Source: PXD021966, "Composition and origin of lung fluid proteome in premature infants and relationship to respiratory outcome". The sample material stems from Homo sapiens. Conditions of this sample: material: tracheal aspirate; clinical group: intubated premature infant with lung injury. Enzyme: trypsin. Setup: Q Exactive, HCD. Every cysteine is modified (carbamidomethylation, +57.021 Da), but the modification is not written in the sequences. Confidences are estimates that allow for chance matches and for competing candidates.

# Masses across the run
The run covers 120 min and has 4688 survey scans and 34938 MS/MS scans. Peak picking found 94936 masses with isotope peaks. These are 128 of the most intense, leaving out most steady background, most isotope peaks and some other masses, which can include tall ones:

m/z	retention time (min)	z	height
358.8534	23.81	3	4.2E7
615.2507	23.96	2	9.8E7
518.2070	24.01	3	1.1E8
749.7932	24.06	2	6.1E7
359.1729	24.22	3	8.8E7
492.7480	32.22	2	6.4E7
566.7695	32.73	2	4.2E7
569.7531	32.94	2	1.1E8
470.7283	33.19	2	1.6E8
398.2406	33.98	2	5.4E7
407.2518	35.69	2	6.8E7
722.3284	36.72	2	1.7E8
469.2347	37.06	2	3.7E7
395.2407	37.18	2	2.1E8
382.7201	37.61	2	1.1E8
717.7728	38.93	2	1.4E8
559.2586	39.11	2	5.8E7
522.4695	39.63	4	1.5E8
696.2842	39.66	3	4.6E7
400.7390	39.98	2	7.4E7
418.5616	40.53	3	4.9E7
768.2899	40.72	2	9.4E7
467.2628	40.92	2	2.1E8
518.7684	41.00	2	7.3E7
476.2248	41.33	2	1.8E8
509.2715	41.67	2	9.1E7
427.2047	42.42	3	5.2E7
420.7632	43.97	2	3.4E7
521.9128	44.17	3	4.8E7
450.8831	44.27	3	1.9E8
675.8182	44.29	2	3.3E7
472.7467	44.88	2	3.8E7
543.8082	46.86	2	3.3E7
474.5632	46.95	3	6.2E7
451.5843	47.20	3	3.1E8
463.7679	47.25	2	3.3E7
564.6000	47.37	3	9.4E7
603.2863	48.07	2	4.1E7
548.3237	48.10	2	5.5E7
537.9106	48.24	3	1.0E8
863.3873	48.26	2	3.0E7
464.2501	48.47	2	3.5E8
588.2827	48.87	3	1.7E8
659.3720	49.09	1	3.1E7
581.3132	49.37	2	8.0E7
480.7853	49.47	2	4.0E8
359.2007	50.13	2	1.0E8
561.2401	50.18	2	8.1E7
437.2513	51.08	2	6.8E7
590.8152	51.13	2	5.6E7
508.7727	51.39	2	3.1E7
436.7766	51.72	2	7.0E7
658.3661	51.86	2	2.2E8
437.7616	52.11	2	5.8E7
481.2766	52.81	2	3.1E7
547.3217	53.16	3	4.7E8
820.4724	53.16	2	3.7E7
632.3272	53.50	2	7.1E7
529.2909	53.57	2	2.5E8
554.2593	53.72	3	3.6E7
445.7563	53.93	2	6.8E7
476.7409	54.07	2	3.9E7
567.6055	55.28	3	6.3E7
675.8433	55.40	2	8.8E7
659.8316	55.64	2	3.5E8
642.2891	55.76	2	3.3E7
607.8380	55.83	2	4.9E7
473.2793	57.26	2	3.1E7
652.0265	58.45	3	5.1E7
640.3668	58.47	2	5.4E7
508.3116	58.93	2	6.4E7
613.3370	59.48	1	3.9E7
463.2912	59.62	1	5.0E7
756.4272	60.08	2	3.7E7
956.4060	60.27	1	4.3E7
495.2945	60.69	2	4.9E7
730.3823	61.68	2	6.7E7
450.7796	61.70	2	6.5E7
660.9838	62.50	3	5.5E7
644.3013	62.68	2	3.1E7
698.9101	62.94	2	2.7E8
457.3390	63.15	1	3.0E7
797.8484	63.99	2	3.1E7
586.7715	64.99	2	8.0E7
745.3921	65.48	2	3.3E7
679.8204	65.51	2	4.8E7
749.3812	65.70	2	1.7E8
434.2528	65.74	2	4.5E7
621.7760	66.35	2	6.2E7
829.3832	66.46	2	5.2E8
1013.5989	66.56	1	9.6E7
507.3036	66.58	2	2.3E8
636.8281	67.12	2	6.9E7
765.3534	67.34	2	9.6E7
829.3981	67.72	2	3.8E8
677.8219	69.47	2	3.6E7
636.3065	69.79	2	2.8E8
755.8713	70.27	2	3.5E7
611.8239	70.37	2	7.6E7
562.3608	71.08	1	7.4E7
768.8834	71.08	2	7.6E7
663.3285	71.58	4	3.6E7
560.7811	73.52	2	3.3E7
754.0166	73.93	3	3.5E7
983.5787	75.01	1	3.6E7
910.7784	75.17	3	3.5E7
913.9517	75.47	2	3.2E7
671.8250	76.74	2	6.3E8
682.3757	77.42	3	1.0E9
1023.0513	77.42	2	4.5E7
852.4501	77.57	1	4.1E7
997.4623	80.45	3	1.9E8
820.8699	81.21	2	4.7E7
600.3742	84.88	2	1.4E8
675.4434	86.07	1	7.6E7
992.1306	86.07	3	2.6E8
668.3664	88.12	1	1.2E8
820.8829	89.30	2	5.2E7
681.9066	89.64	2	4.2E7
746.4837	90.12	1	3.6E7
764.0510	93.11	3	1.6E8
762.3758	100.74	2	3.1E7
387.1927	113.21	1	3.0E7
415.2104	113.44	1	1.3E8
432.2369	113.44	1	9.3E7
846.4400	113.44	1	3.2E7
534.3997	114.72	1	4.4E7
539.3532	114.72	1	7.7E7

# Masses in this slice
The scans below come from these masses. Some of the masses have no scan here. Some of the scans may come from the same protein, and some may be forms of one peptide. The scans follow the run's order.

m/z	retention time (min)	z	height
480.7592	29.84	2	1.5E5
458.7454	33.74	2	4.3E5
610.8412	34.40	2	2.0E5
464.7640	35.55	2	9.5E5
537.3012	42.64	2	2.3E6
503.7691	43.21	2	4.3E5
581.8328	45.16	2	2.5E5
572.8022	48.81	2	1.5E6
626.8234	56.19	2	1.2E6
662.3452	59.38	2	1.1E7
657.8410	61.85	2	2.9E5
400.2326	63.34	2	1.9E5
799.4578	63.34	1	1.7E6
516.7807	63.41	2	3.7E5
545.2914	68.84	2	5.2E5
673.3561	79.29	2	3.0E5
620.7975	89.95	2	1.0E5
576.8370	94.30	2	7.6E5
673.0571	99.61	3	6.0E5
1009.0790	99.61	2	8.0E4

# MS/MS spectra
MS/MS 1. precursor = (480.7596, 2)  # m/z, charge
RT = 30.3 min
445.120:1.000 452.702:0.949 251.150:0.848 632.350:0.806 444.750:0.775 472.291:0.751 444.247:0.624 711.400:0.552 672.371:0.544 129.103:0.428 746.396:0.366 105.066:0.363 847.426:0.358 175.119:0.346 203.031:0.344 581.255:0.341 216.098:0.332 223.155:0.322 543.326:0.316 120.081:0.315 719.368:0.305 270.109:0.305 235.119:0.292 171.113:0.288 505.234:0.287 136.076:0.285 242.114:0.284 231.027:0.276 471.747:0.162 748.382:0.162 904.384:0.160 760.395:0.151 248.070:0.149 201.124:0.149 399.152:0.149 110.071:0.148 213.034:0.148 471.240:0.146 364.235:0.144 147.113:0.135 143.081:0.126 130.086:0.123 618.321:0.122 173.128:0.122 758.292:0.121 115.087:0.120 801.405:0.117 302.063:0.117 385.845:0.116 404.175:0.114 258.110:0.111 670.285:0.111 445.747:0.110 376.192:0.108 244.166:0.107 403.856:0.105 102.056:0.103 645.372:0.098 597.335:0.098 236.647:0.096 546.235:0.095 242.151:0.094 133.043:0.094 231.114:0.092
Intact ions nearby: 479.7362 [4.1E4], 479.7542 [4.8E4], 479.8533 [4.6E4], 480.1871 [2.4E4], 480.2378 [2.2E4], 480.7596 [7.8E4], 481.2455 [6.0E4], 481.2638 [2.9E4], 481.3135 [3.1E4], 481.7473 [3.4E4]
Peptide matches:
#1 LGATIENSR: 0.90
Source protein: Keratin, type I cytoskeletal 19 (KRT19, P08727) (or a close relative)
Fragment assignments: y1 at 175.119; y3 at 376.192; y4 at 505.234; y5 at 618.321; y6 at 719.368; y8 at 847.426; b2 at 171.113; b3 at 242.151; immonium E at 102.056

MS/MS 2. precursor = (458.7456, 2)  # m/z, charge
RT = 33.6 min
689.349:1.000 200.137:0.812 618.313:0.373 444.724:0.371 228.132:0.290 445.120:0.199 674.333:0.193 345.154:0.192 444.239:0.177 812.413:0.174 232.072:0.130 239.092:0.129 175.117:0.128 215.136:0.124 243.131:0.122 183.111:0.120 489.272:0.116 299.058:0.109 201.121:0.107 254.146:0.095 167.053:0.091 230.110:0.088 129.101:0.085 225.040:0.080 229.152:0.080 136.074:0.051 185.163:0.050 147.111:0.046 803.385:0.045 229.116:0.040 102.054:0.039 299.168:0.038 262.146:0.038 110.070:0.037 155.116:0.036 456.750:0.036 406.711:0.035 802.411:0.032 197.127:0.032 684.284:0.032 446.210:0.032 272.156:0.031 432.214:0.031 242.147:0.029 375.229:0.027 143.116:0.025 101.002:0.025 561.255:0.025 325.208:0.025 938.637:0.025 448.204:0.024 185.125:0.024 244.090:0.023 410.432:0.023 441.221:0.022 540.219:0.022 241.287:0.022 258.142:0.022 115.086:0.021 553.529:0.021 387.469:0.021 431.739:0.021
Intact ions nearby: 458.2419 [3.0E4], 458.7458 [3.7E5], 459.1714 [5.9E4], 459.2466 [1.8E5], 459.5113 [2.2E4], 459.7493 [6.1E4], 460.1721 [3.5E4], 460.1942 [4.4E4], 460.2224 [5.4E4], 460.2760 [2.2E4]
Peptide matches:
#1 NLAENISR: 0.90
Source protein: Glycogen phosphorylase, liver form (PYGL, P06737) (or a close relative)
Fragment assignments: y1 at 175.117; y2 at 262.146; y3 at 375.229; y4 at 489.272; y5 at 618.313; y6 at 689.349; b2 at 228.132; b3 at 299.168; a2 at 200.137; IS-H2O internal at 183.111; LA internal at 185.125; IS internal at 201.121; EN internal at 244.090; immonium E at 102.054

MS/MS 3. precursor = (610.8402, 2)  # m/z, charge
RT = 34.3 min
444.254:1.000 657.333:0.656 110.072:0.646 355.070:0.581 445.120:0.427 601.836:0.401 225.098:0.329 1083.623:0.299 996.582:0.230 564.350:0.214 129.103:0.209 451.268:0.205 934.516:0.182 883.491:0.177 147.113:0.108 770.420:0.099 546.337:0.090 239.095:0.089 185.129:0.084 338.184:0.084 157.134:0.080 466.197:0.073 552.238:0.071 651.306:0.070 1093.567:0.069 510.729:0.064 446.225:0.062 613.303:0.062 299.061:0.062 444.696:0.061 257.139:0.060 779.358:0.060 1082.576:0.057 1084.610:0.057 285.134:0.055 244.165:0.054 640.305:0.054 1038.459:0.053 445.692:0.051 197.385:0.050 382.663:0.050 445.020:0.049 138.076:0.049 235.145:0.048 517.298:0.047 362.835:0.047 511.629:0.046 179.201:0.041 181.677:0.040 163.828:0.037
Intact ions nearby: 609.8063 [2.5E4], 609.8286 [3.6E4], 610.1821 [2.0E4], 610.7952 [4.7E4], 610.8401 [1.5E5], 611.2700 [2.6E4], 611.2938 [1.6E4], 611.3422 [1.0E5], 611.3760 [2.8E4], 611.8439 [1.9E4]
Peptide matches:
#1 HSILLPNQNGK: 0.99
Source protein: BPI fold-containing family B member 1 (BPIFB1, Q8TDL5)
Fragment assignments: y1 at 147.113; y6 at 657.333; y7 at 770.420; y8 at 883.491; y9 at 996.582; y10 at 1083.623; b2 at 225.098; b3 at 338.184; b4 at 451.268; b5 at 564.350; y1-H2O at 129.103; y6-NH3 at 640.305; b5-H2O at 546.337; parent-H2O^2 at 601.836; immonium H at 110.072

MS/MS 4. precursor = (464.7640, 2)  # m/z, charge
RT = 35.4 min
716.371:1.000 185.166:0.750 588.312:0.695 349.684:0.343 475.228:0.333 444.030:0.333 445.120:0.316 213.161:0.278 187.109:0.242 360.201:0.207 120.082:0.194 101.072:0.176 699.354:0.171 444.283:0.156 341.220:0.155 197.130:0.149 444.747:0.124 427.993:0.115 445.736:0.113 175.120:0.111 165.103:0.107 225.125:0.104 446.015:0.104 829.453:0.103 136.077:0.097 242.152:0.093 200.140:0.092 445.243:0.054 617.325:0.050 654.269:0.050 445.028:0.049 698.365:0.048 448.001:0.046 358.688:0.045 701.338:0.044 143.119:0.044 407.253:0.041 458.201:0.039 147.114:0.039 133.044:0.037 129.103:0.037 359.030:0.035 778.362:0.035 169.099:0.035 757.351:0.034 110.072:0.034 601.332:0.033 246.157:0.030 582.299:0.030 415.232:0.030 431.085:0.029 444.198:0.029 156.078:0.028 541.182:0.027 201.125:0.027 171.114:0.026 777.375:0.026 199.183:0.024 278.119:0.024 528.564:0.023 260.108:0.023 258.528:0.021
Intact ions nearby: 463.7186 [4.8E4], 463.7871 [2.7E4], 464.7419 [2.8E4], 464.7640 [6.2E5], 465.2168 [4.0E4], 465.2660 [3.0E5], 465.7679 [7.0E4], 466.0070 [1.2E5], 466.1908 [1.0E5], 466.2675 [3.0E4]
Peptide matches:
#1 VLQIDNAR: 0.99
Source protein: Keratin, type I cytoskeletal 19 (KRT19, P08727) (or a close relative)
Fragment assignments: y1 at 175.120; y2 at 246.157; y3 at 360.201; y4 at 475.228; y5 at 588.312; y6 at 716.371; y6^2 at 358.688; y7 at 829.453; y7^2 at 415.232; b2 at 213.161; b3 at 341.220; y4-NH3 at 458.201; y6-H2O at 698.365; y6-H2O^2 at 349.684; a2 at 185.166; LQ internal at 242.152; immonium Q at 101.072

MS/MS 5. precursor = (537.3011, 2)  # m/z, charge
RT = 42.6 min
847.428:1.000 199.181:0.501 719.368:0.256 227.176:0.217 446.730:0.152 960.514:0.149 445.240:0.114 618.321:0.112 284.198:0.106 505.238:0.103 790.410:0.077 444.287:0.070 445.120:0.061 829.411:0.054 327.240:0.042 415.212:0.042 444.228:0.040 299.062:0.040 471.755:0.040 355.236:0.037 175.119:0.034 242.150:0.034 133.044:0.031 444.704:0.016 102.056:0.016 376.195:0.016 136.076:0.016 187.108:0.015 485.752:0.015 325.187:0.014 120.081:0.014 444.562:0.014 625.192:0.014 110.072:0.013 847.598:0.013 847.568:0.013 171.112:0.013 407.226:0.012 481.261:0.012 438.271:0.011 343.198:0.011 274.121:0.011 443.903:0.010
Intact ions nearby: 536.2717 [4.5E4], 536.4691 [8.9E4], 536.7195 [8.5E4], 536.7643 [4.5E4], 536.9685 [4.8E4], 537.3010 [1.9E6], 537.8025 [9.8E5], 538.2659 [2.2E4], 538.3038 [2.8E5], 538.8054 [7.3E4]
Relative to scan 1, the neutral mass is about 113.08 Da heavier. Shared peaks include scan 1's y1, y3, y4, y5, y6 and y8. Moved by the same mass: scan 1's b2 to 284.198 (b3 here), b3 to 355.236 (b4 here).
Peptide matches:
#1 ILGATIENSR: 0.99
Source protein: Keratin, type I cytoskeletal 19 (KRT19, P08727) (or a close relative)
Fragment assignments: y1 at 175.119; y3 at 376.195; y4 at 505.238; y5 at 618.321; y6 at 719.368; y7 at 790.410; y8 at 847.428; y9 at 960.514; b2 at 227.176; b3 at 284.198; b4 at 355.236; y8-H2O at 829.411; y8-H2O^2 at 415.212; y9-H2O^2 at 471.755; b5-H2O at 438.271; a2 at 199.181; a4 at 327.240; LG internal at 171.112; LGA internal at 242.150; LGAT internal at 343.198; immonium E at 102.056

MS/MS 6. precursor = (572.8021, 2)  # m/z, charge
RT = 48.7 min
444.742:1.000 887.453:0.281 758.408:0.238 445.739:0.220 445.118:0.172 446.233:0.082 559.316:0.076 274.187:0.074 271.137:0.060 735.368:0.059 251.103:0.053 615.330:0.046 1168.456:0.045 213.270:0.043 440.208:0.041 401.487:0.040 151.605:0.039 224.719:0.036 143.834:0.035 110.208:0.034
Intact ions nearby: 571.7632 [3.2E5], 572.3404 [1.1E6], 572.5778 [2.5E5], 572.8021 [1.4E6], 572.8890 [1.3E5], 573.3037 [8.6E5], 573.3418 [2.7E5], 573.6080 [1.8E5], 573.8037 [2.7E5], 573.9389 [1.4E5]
Peptide matches:
#1 SGIEAQLGDVR: 0.99
Source protein: Keratin, type I cytoskeletal 19 (KRT19, P08727) (or a close relative)
Fragment assignments: y2 at 274.187; y4 at 446.233; y5 at 559.316; y7 at 758.408; y8 at 887.453; b5-H2O at 440.208

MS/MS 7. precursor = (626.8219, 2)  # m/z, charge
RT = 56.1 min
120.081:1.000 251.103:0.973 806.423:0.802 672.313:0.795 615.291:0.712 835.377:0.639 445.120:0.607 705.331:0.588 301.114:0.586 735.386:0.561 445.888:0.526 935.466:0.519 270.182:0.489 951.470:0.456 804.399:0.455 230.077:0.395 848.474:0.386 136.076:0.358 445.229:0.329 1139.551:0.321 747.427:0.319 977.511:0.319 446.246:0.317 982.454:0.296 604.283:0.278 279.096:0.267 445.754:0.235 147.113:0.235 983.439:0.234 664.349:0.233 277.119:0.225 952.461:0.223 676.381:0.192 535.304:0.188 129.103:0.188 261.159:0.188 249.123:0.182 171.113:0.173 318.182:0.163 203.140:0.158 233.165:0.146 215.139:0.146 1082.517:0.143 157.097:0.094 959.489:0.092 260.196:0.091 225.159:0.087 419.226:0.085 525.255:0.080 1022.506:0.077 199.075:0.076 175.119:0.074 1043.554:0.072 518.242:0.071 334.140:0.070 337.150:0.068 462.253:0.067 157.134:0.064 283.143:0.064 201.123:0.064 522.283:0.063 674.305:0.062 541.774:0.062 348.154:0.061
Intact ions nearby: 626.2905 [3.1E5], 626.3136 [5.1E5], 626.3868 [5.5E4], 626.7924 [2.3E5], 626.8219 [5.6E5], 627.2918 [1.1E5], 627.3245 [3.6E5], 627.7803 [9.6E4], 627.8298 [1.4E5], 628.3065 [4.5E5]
Peptide matches:
#1 LGFEAAESSLTK: 0.99
Source protein: BPI fold-containing family B member 1 (BPIFB1, Q8TDL5)
Fragment assignments: y1 at 147.113; y5 at 535.304; y6 at 664.349; y7 at 735.386; y8 at 806.423; y9 at 935.466; y10 at 1082.517; y10^2 at 541.774; y11 at 1139.551; b2 at 171.113; b3 at 318.182; y1-H2O at 129.103; GFE internal at 334.140; FEA internal at 348.154; immonium F at 120.081

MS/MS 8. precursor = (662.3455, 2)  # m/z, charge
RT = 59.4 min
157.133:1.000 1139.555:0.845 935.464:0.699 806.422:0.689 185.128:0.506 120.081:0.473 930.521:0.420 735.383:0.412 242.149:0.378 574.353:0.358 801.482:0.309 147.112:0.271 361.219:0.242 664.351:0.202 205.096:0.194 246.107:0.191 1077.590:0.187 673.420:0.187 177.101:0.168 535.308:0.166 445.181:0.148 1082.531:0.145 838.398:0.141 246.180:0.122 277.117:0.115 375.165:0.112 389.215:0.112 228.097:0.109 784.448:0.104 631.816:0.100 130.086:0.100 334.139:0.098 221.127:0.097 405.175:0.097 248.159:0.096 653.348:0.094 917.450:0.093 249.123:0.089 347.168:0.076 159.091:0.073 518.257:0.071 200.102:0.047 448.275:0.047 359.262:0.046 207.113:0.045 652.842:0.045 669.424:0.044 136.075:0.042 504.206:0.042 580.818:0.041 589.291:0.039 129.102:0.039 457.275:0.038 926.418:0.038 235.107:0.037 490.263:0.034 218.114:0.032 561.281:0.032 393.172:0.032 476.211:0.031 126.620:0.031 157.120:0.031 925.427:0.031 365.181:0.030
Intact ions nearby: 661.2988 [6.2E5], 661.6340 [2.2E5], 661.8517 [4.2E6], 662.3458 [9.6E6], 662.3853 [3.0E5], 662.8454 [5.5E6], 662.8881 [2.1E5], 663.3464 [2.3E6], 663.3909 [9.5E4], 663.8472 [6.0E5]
Against scan 7, the neutral mass is about 71.05 Da heavier. Shared peaks include that scan's y1, y5, y6, y7, y8, y9, y10 and y11.
Peptide matches:
#1 ALGFEAAESSLTK: 0.99
Source protein: BPI fold-containing family B member 1 (BPIFB1, Q8TDL5)
Fragment assignments: y1 at 147.112; y2 at 248.159; y4 at 448.275; y5 at 535.308; y6 at 664.351; y7 at 735.383; y8 at 806.422; y9 at 935.464; y10 at 1082.531; y11 at 1139.555; b2 at 185.128; b3 at 242.149; b4 at 389.215; b5 at 518.257; b6 at 589.291; y1-H2O at 129.102; y1-NH3 at 130.086; y9-H2O at 917.450; y11-H2O^2 at 561.281; a2 at 157.133; a4 at 361.219; a5 at 490.263; GF-CO internal at 177.101; GF internal at 205.096; FE-CO internal at 249.123; FE internal at 277.117; GFE internal at 334.139; GFEA internal at 405.175; immonium F at 120.081

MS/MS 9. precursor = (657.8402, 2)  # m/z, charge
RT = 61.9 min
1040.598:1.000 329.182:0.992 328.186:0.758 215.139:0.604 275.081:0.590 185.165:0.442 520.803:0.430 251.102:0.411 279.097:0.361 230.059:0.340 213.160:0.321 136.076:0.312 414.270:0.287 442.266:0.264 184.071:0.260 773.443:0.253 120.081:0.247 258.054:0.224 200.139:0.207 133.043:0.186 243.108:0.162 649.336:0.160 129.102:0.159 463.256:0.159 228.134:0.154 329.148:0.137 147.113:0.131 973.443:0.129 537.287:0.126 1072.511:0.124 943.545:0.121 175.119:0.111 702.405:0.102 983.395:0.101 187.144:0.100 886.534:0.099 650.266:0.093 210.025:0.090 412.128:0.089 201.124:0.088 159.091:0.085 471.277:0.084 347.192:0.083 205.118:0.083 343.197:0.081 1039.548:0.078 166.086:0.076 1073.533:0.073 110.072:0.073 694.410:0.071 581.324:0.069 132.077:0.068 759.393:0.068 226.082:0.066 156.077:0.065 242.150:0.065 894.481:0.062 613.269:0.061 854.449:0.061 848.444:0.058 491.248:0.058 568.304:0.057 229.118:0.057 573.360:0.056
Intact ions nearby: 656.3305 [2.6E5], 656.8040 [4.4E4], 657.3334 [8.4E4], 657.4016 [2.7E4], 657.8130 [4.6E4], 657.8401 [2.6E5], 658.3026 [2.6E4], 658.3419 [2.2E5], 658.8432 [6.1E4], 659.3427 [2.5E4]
Peptide matches:
#1 CNPGLAELIAEK: 0.98
Source protein: Glycogen phosphorylase, liver form (PYGL, P06737)
Fragment assignments: y1 at 147.113; y3 at 347.192; y5 at 573.360; y6 at 702.405; y7 at 773.443; y9 at 943.545; y10 at 1040.598; y10^2 at 520.803; b2 at 275.081; y1-H2O at 129.102; y3-H2O at 329.182; y4-H2O at 442.266; b2-NH3 at 258.054; b4-NH3 at 412.128; a1 at 133.043; GLA internal at 242.150

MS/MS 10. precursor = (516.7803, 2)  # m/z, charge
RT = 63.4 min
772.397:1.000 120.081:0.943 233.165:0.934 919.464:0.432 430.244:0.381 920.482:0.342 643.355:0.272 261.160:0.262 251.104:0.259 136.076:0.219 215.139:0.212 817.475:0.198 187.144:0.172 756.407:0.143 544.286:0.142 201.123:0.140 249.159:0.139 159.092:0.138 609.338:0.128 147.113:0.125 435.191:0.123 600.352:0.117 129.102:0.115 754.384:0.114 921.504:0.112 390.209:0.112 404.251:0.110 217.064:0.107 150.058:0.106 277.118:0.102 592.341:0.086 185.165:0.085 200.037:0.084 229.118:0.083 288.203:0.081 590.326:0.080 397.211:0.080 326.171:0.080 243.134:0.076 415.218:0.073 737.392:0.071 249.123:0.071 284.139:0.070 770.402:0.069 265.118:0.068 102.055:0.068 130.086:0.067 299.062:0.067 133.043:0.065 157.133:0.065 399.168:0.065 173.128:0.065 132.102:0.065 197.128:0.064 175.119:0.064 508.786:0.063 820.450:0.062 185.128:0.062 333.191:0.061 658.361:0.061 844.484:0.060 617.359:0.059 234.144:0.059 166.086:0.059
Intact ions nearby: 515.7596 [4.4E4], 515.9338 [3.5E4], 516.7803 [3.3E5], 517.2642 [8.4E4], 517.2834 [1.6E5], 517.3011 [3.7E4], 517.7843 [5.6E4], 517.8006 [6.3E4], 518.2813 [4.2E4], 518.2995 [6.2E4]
Peptide matches:
#1 LFEVNPWK: 0.99
Source protein: Adipocyte plasma membrane-associated protein (APMAP, Q9HDC9)
Fragment assignments: y1 at 147.113; y2 at 333.191; y3 at 430.244; y4 at 544.286; y5 at 643.355; y6 at 772.397; y7 at 919.464; b2 at 261.160; y1-H2O at 129.102; y1-NH3 at 130.086; y6-H2O at 754.384; a2 at 233.165; EV-CO internal at 201.123; EV internal at 229.118; FE-CO internal at 249.123; FE internal at 277.118; PW internal at 284.139; immonium E at 102.055; immonium F at 120.081; immonium W at 159.092

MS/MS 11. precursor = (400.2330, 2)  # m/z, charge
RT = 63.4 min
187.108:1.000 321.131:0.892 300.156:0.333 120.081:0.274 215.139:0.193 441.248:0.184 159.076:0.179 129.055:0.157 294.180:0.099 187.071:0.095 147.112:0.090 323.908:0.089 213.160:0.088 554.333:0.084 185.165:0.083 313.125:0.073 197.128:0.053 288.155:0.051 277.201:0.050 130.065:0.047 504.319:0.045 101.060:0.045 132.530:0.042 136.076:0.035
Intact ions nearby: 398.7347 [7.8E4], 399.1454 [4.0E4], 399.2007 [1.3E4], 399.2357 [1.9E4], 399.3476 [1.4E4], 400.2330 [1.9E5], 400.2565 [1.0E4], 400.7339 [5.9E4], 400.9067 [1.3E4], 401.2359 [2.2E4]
Peptide matches:
#1 DALVLTPA: 0.95
Source protein: BPI fold-containing family B member 1 (BPIFB1, Q8TDL5)
Fragment assignments: y2 at 187.108; y3 at 288.155; b2 at 187.071; b3 at 300.156; a2 at 159.076

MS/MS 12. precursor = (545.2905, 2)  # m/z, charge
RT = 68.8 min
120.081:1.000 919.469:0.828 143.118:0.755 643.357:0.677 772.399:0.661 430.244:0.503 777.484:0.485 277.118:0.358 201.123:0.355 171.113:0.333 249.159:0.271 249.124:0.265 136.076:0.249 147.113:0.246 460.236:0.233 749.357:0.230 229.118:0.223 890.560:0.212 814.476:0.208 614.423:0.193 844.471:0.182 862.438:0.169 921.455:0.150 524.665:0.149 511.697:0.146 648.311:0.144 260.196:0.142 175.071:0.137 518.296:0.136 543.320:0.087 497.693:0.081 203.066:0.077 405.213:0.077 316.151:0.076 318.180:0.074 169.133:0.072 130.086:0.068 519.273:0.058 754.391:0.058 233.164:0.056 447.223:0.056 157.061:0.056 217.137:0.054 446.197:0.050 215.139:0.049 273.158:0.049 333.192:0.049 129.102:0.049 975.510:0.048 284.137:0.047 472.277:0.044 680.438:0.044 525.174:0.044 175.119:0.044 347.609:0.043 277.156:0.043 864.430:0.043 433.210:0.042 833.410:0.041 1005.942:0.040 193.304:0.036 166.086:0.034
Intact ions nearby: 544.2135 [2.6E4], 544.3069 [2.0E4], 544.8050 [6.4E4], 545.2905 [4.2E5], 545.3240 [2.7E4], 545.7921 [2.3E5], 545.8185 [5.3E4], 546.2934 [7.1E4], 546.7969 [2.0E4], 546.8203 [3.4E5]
Relative to scan 10, this peptide measures about 57.02 Da heavier. Shared peaks include that scan's y1, y2, y3, y5, y6 and y7. Shifted by that mass: that scan's b2 to 318.180 (b3 here).
Peptide matches:
#1 GLFEVNPWK: 0.99
Source protein: Adipocyte plasma membrane-associated protein (APMAP, Q9HDC9)
Fragment assignments: y1 at 147.113; y2 at 333.192; y3 at 430.244; y5 at 643.357; y6 at 772.399; y7 at 919.469; y7^2 at 460.236; b2 at 171.113; b3 at 318.180; b4 at 447.223; y1-H2O at 129.102; y1-NH3 at 130.086; y6-H2O at 754.391; a2 at 143.118; EV-CO internal at 201.123; EV internal at 229.118; FE-CO internal at 249.124; FE internal at 277.118; PW internal at 284.137; immonium F at 120.081

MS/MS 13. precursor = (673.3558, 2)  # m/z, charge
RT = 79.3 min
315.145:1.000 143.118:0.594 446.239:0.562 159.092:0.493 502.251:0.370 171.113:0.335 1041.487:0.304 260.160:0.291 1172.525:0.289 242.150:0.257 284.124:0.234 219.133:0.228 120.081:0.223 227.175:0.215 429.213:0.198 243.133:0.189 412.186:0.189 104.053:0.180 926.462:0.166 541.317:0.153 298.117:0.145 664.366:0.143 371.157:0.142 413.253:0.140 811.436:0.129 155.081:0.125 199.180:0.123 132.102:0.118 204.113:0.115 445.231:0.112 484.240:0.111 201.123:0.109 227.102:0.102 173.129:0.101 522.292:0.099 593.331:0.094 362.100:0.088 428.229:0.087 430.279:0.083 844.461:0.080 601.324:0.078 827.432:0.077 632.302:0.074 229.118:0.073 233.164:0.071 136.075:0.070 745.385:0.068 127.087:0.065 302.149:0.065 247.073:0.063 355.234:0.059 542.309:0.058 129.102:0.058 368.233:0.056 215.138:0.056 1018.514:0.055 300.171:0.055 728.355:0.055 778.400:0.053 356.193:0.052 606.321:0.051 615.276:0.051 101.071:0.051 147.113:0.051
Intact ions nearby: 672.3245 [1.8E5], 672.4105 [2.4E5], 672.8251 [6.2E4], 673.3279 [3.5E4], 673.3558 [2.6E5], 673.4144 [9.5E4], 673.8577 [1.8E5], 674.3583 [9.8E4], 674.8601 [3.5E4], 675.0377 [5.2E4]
Peptide matches:
#1 LFENQLVGPESI: 0.98
Source protein: Adipocyte plasma membrane-associated protein (APMAP, Q9HDC9)
Fragment assignments: y1 at 132.102; y2 at 219.133; y4 at 445.231; y5 at 502.251; y6 at 601.324; b5 at 632.302; b6 at 745.385; b7 at 844.461; y2-H2O at 201.123; y5-H2O at 484.240; b5-NH3 at 615.276; b6-NH3 at 728.355; b7-NH3 at 827.432; a2 at 233.164; immonium Q at 101.071; immonium F at 120.081

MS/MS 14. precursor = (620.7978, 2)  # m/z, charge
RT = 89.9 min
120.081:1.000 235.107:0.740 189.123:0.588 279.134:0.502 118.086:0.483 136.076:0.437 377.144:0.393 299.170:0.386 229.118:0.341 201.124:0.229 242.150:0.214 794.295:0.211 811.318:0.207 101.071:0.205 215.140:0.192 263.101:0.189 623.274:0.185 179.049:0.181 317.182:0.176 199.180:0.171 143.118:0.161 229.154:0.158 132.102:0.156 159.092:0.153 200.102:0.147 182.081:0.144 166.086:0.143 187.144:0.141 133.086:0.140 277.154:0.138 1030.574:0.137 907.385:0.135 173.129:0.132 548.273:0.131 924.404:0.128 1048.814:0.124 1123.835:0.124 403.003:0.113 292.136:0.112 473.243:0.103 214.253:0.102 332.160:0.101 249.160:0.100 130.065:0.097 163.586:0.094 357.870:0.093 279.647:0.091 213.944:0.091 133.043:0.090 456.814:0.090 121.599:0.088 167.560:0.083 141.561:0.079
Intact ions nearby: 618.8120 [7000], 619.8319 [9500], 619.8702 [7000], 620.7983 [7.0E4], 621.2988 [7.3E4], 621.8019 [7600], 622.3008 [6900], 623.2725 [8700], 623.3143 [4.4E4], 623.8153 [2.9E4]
Peptide matches:
#1 DFNVGDYIQAV: 0.99
Source protein: Glycogen phosphorylase, liver form (PYGL, P06737)
Fragment assignments: y1 at 118.086; y2 at 189.123; y3 at 317.182; b2 at 263.101; b3 at 377.144; b7 at 811.318; b8 at 924.404; y3-H2O at 299.170; b7-NH3 at 794.295; b8-NH3 at 907.385; a2 at 235.107; QA internal at 200.102; IQ internal at 242.150; YI-CO internal at 249.160; YI internal at 277.154; immonium Q at 101.071; immonium F at 120.081; immonium Y at 136.076

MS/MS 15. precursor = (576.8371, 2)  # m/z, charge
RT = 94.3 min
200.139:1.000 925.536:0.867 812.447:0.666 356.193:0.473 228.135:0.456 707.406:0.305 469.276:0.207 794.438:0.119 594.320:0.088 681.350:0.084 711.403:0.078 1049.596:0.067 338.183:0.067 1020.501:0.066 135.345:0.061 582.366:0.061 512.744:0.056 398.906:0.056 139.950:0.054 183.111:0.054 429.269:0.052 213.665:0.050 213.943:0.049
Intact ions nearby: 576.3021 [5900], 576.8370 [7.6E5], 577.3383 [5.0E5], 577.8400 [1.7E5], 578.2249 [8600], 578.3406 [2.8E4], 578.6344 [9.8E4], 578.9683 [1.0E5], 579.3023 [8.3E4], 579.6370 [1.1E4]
Peptide matches:
#1 NIITEIIHSI: 0.99
Source protein: BPI fold-containing family B member 1 (BPIFB1, Q8TDL5)
Fragment assignments: y3 at 356.193; y4 at 469.276; y5 at 582.366; y6 at 711.403; y7 at 812.447; y8 at 925.536; b2 at 228.135; y3-H2O at 338.183; y7-H2O at 794.438; a2 at 200.139

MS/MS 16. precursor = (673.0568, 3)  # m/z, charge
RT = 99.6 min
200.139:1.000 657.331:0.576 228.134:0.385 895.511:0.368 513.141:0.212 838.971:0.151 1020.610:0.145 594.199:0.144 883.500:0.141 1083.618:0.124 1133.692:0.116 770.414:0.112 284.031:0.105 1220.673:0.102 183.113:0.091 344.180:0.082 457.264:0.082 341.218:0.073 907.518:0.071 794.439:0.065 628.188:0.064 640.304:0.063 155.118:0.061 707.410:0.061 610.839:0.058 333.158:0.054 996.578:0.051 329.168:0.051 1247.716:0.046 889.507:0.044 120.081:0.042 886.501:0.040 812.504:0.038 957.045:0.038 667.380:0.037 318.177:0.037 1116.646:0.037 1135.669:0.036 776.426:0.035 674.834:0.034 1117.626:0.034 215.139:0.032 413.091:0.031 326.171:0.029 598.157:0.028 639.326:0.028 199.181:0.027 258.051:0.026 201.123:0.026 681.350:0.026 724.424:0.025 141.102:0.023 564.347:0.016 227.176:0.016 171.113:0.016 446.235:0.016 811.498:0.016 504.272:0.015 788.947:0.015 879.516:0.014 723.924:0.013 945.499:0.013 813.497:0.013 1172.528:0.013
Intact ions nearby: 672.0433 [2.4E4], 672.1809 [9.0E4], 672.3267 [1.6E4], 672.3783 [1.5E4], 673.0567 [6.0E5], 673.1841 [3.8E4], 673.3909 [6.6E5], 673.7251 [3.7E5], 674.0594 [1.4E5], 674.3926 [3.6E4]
Compared with scan 3, the neutral mass is about 796.48 Da heavier. Recurring here: that scan's y6, y7, y8, y9 and y10.
Peptide matches:
#1 NIITEIIHSILLPNQNGK: 0.99
Source protein: BPI fold-containing family B member 1 (BPIFB1, Q8TDL5)
Fragment assignments: y3 at 318.177; y4 at 446.235; y6 at 657.331; y6^2 at 329.168; y7 at 770.414; y8 at 883.500; y9 at 996.578; y10 at 1083.618; y11 at 1220.673; y11^2 at 610.839; y12^2 at 667.380; y13^2 at 723.924; y15^2 at 838.971; y16^2 at 895.511; b2 at 228.134; b3 at 341.218; b16^2 at 907.518; y6-NH3 at 640.304; y16-H2O^2 at 886.501; b10-H2O at 1116.646; b10-NH3 at 1117.626; a2 at 200.139; SI-H2O internal at 183.113; II-CO internal at 199.181; SI internal at 201.123; IT internal at 215.139; II internal at 227.176; ITE-H2O internal at 326.171; ITE internal at 344.180; IITE internal at 457.264

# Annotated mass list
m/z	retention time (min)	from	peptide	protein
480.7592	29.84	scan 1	LGATIENSR	KRT19 (or a close relative)
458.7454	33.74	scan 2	NLAENISR	PYGL (or a close relative)
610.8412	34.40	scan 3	HSILLPNQNGK	BPIFB1
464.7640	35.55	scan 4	VLQIDNAR	KRT19 (or a close relative)
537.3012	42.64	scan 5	ILGATIENSR	KRT19 (or a close relative)
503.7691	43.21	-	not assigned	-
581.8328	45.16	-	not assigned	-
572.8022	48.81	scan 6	SGIEAQLGDVR	KRT19 (or a close relative)
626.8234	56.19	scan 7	LGFEAAESSLTK	BPIFB1
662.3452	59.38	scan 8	ALGFEAAESSLTK	BPIFB1
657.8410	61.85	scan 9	CNPGLAELIAEK	PYGL
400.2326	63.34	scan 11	DALVLTPA	BPIFB1
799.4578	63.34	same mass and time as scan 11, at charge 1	DALVLTPA	BPIFB1
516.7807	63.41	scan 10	LFEVNPWK	APMAP
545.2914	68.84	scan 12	GLFEVNPWK	APMAP
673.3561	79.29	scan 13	LFENQLVGPESI	APMAP
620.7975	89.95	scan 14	DFNVGDYIQAV	PYGL
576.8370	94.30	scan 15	NIITEIIHSI	BPIFB1
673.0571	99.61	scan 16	NIITEIIHSILLPNQNGK	BPIFB1
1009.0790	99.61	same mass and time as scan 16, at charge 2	NIITEIIHSILLPNQNGK	BPIFB1

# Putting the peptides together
- Scans 1, 4, 5 and 6: 4 peptides of Keratin, type I cytoskeletal 19 (KRT19, P08727). These scans cover residues 141-150, 152-159 and 343-353 of its 400 residues. 1 of the peptides could also come from a close relative.
- Scans 2, 9 and 14: 3 peptides of Glycogen phosphorylase, liver form (PYGL, P06737). These scans cover residues 257-267, 271-278 and 496-507 of its 847 residues. 1 of the peptides could also come from a close relative.
- Scans 3, 7, 8, 11, 15 and 16: 6 peptides of BPI fold-containing family B member 1 (BPIFB1, Q8TDL5). These scans cover residues 424-441 and 453-473 of its 484 residues.
- Scans 10, 12 and 13: 3 peptides of Adipocyte plasma membrane-associated protein (APMAP, Q9HDC9). These scans cover residues 94-105 and 171-179 of its 416 residues.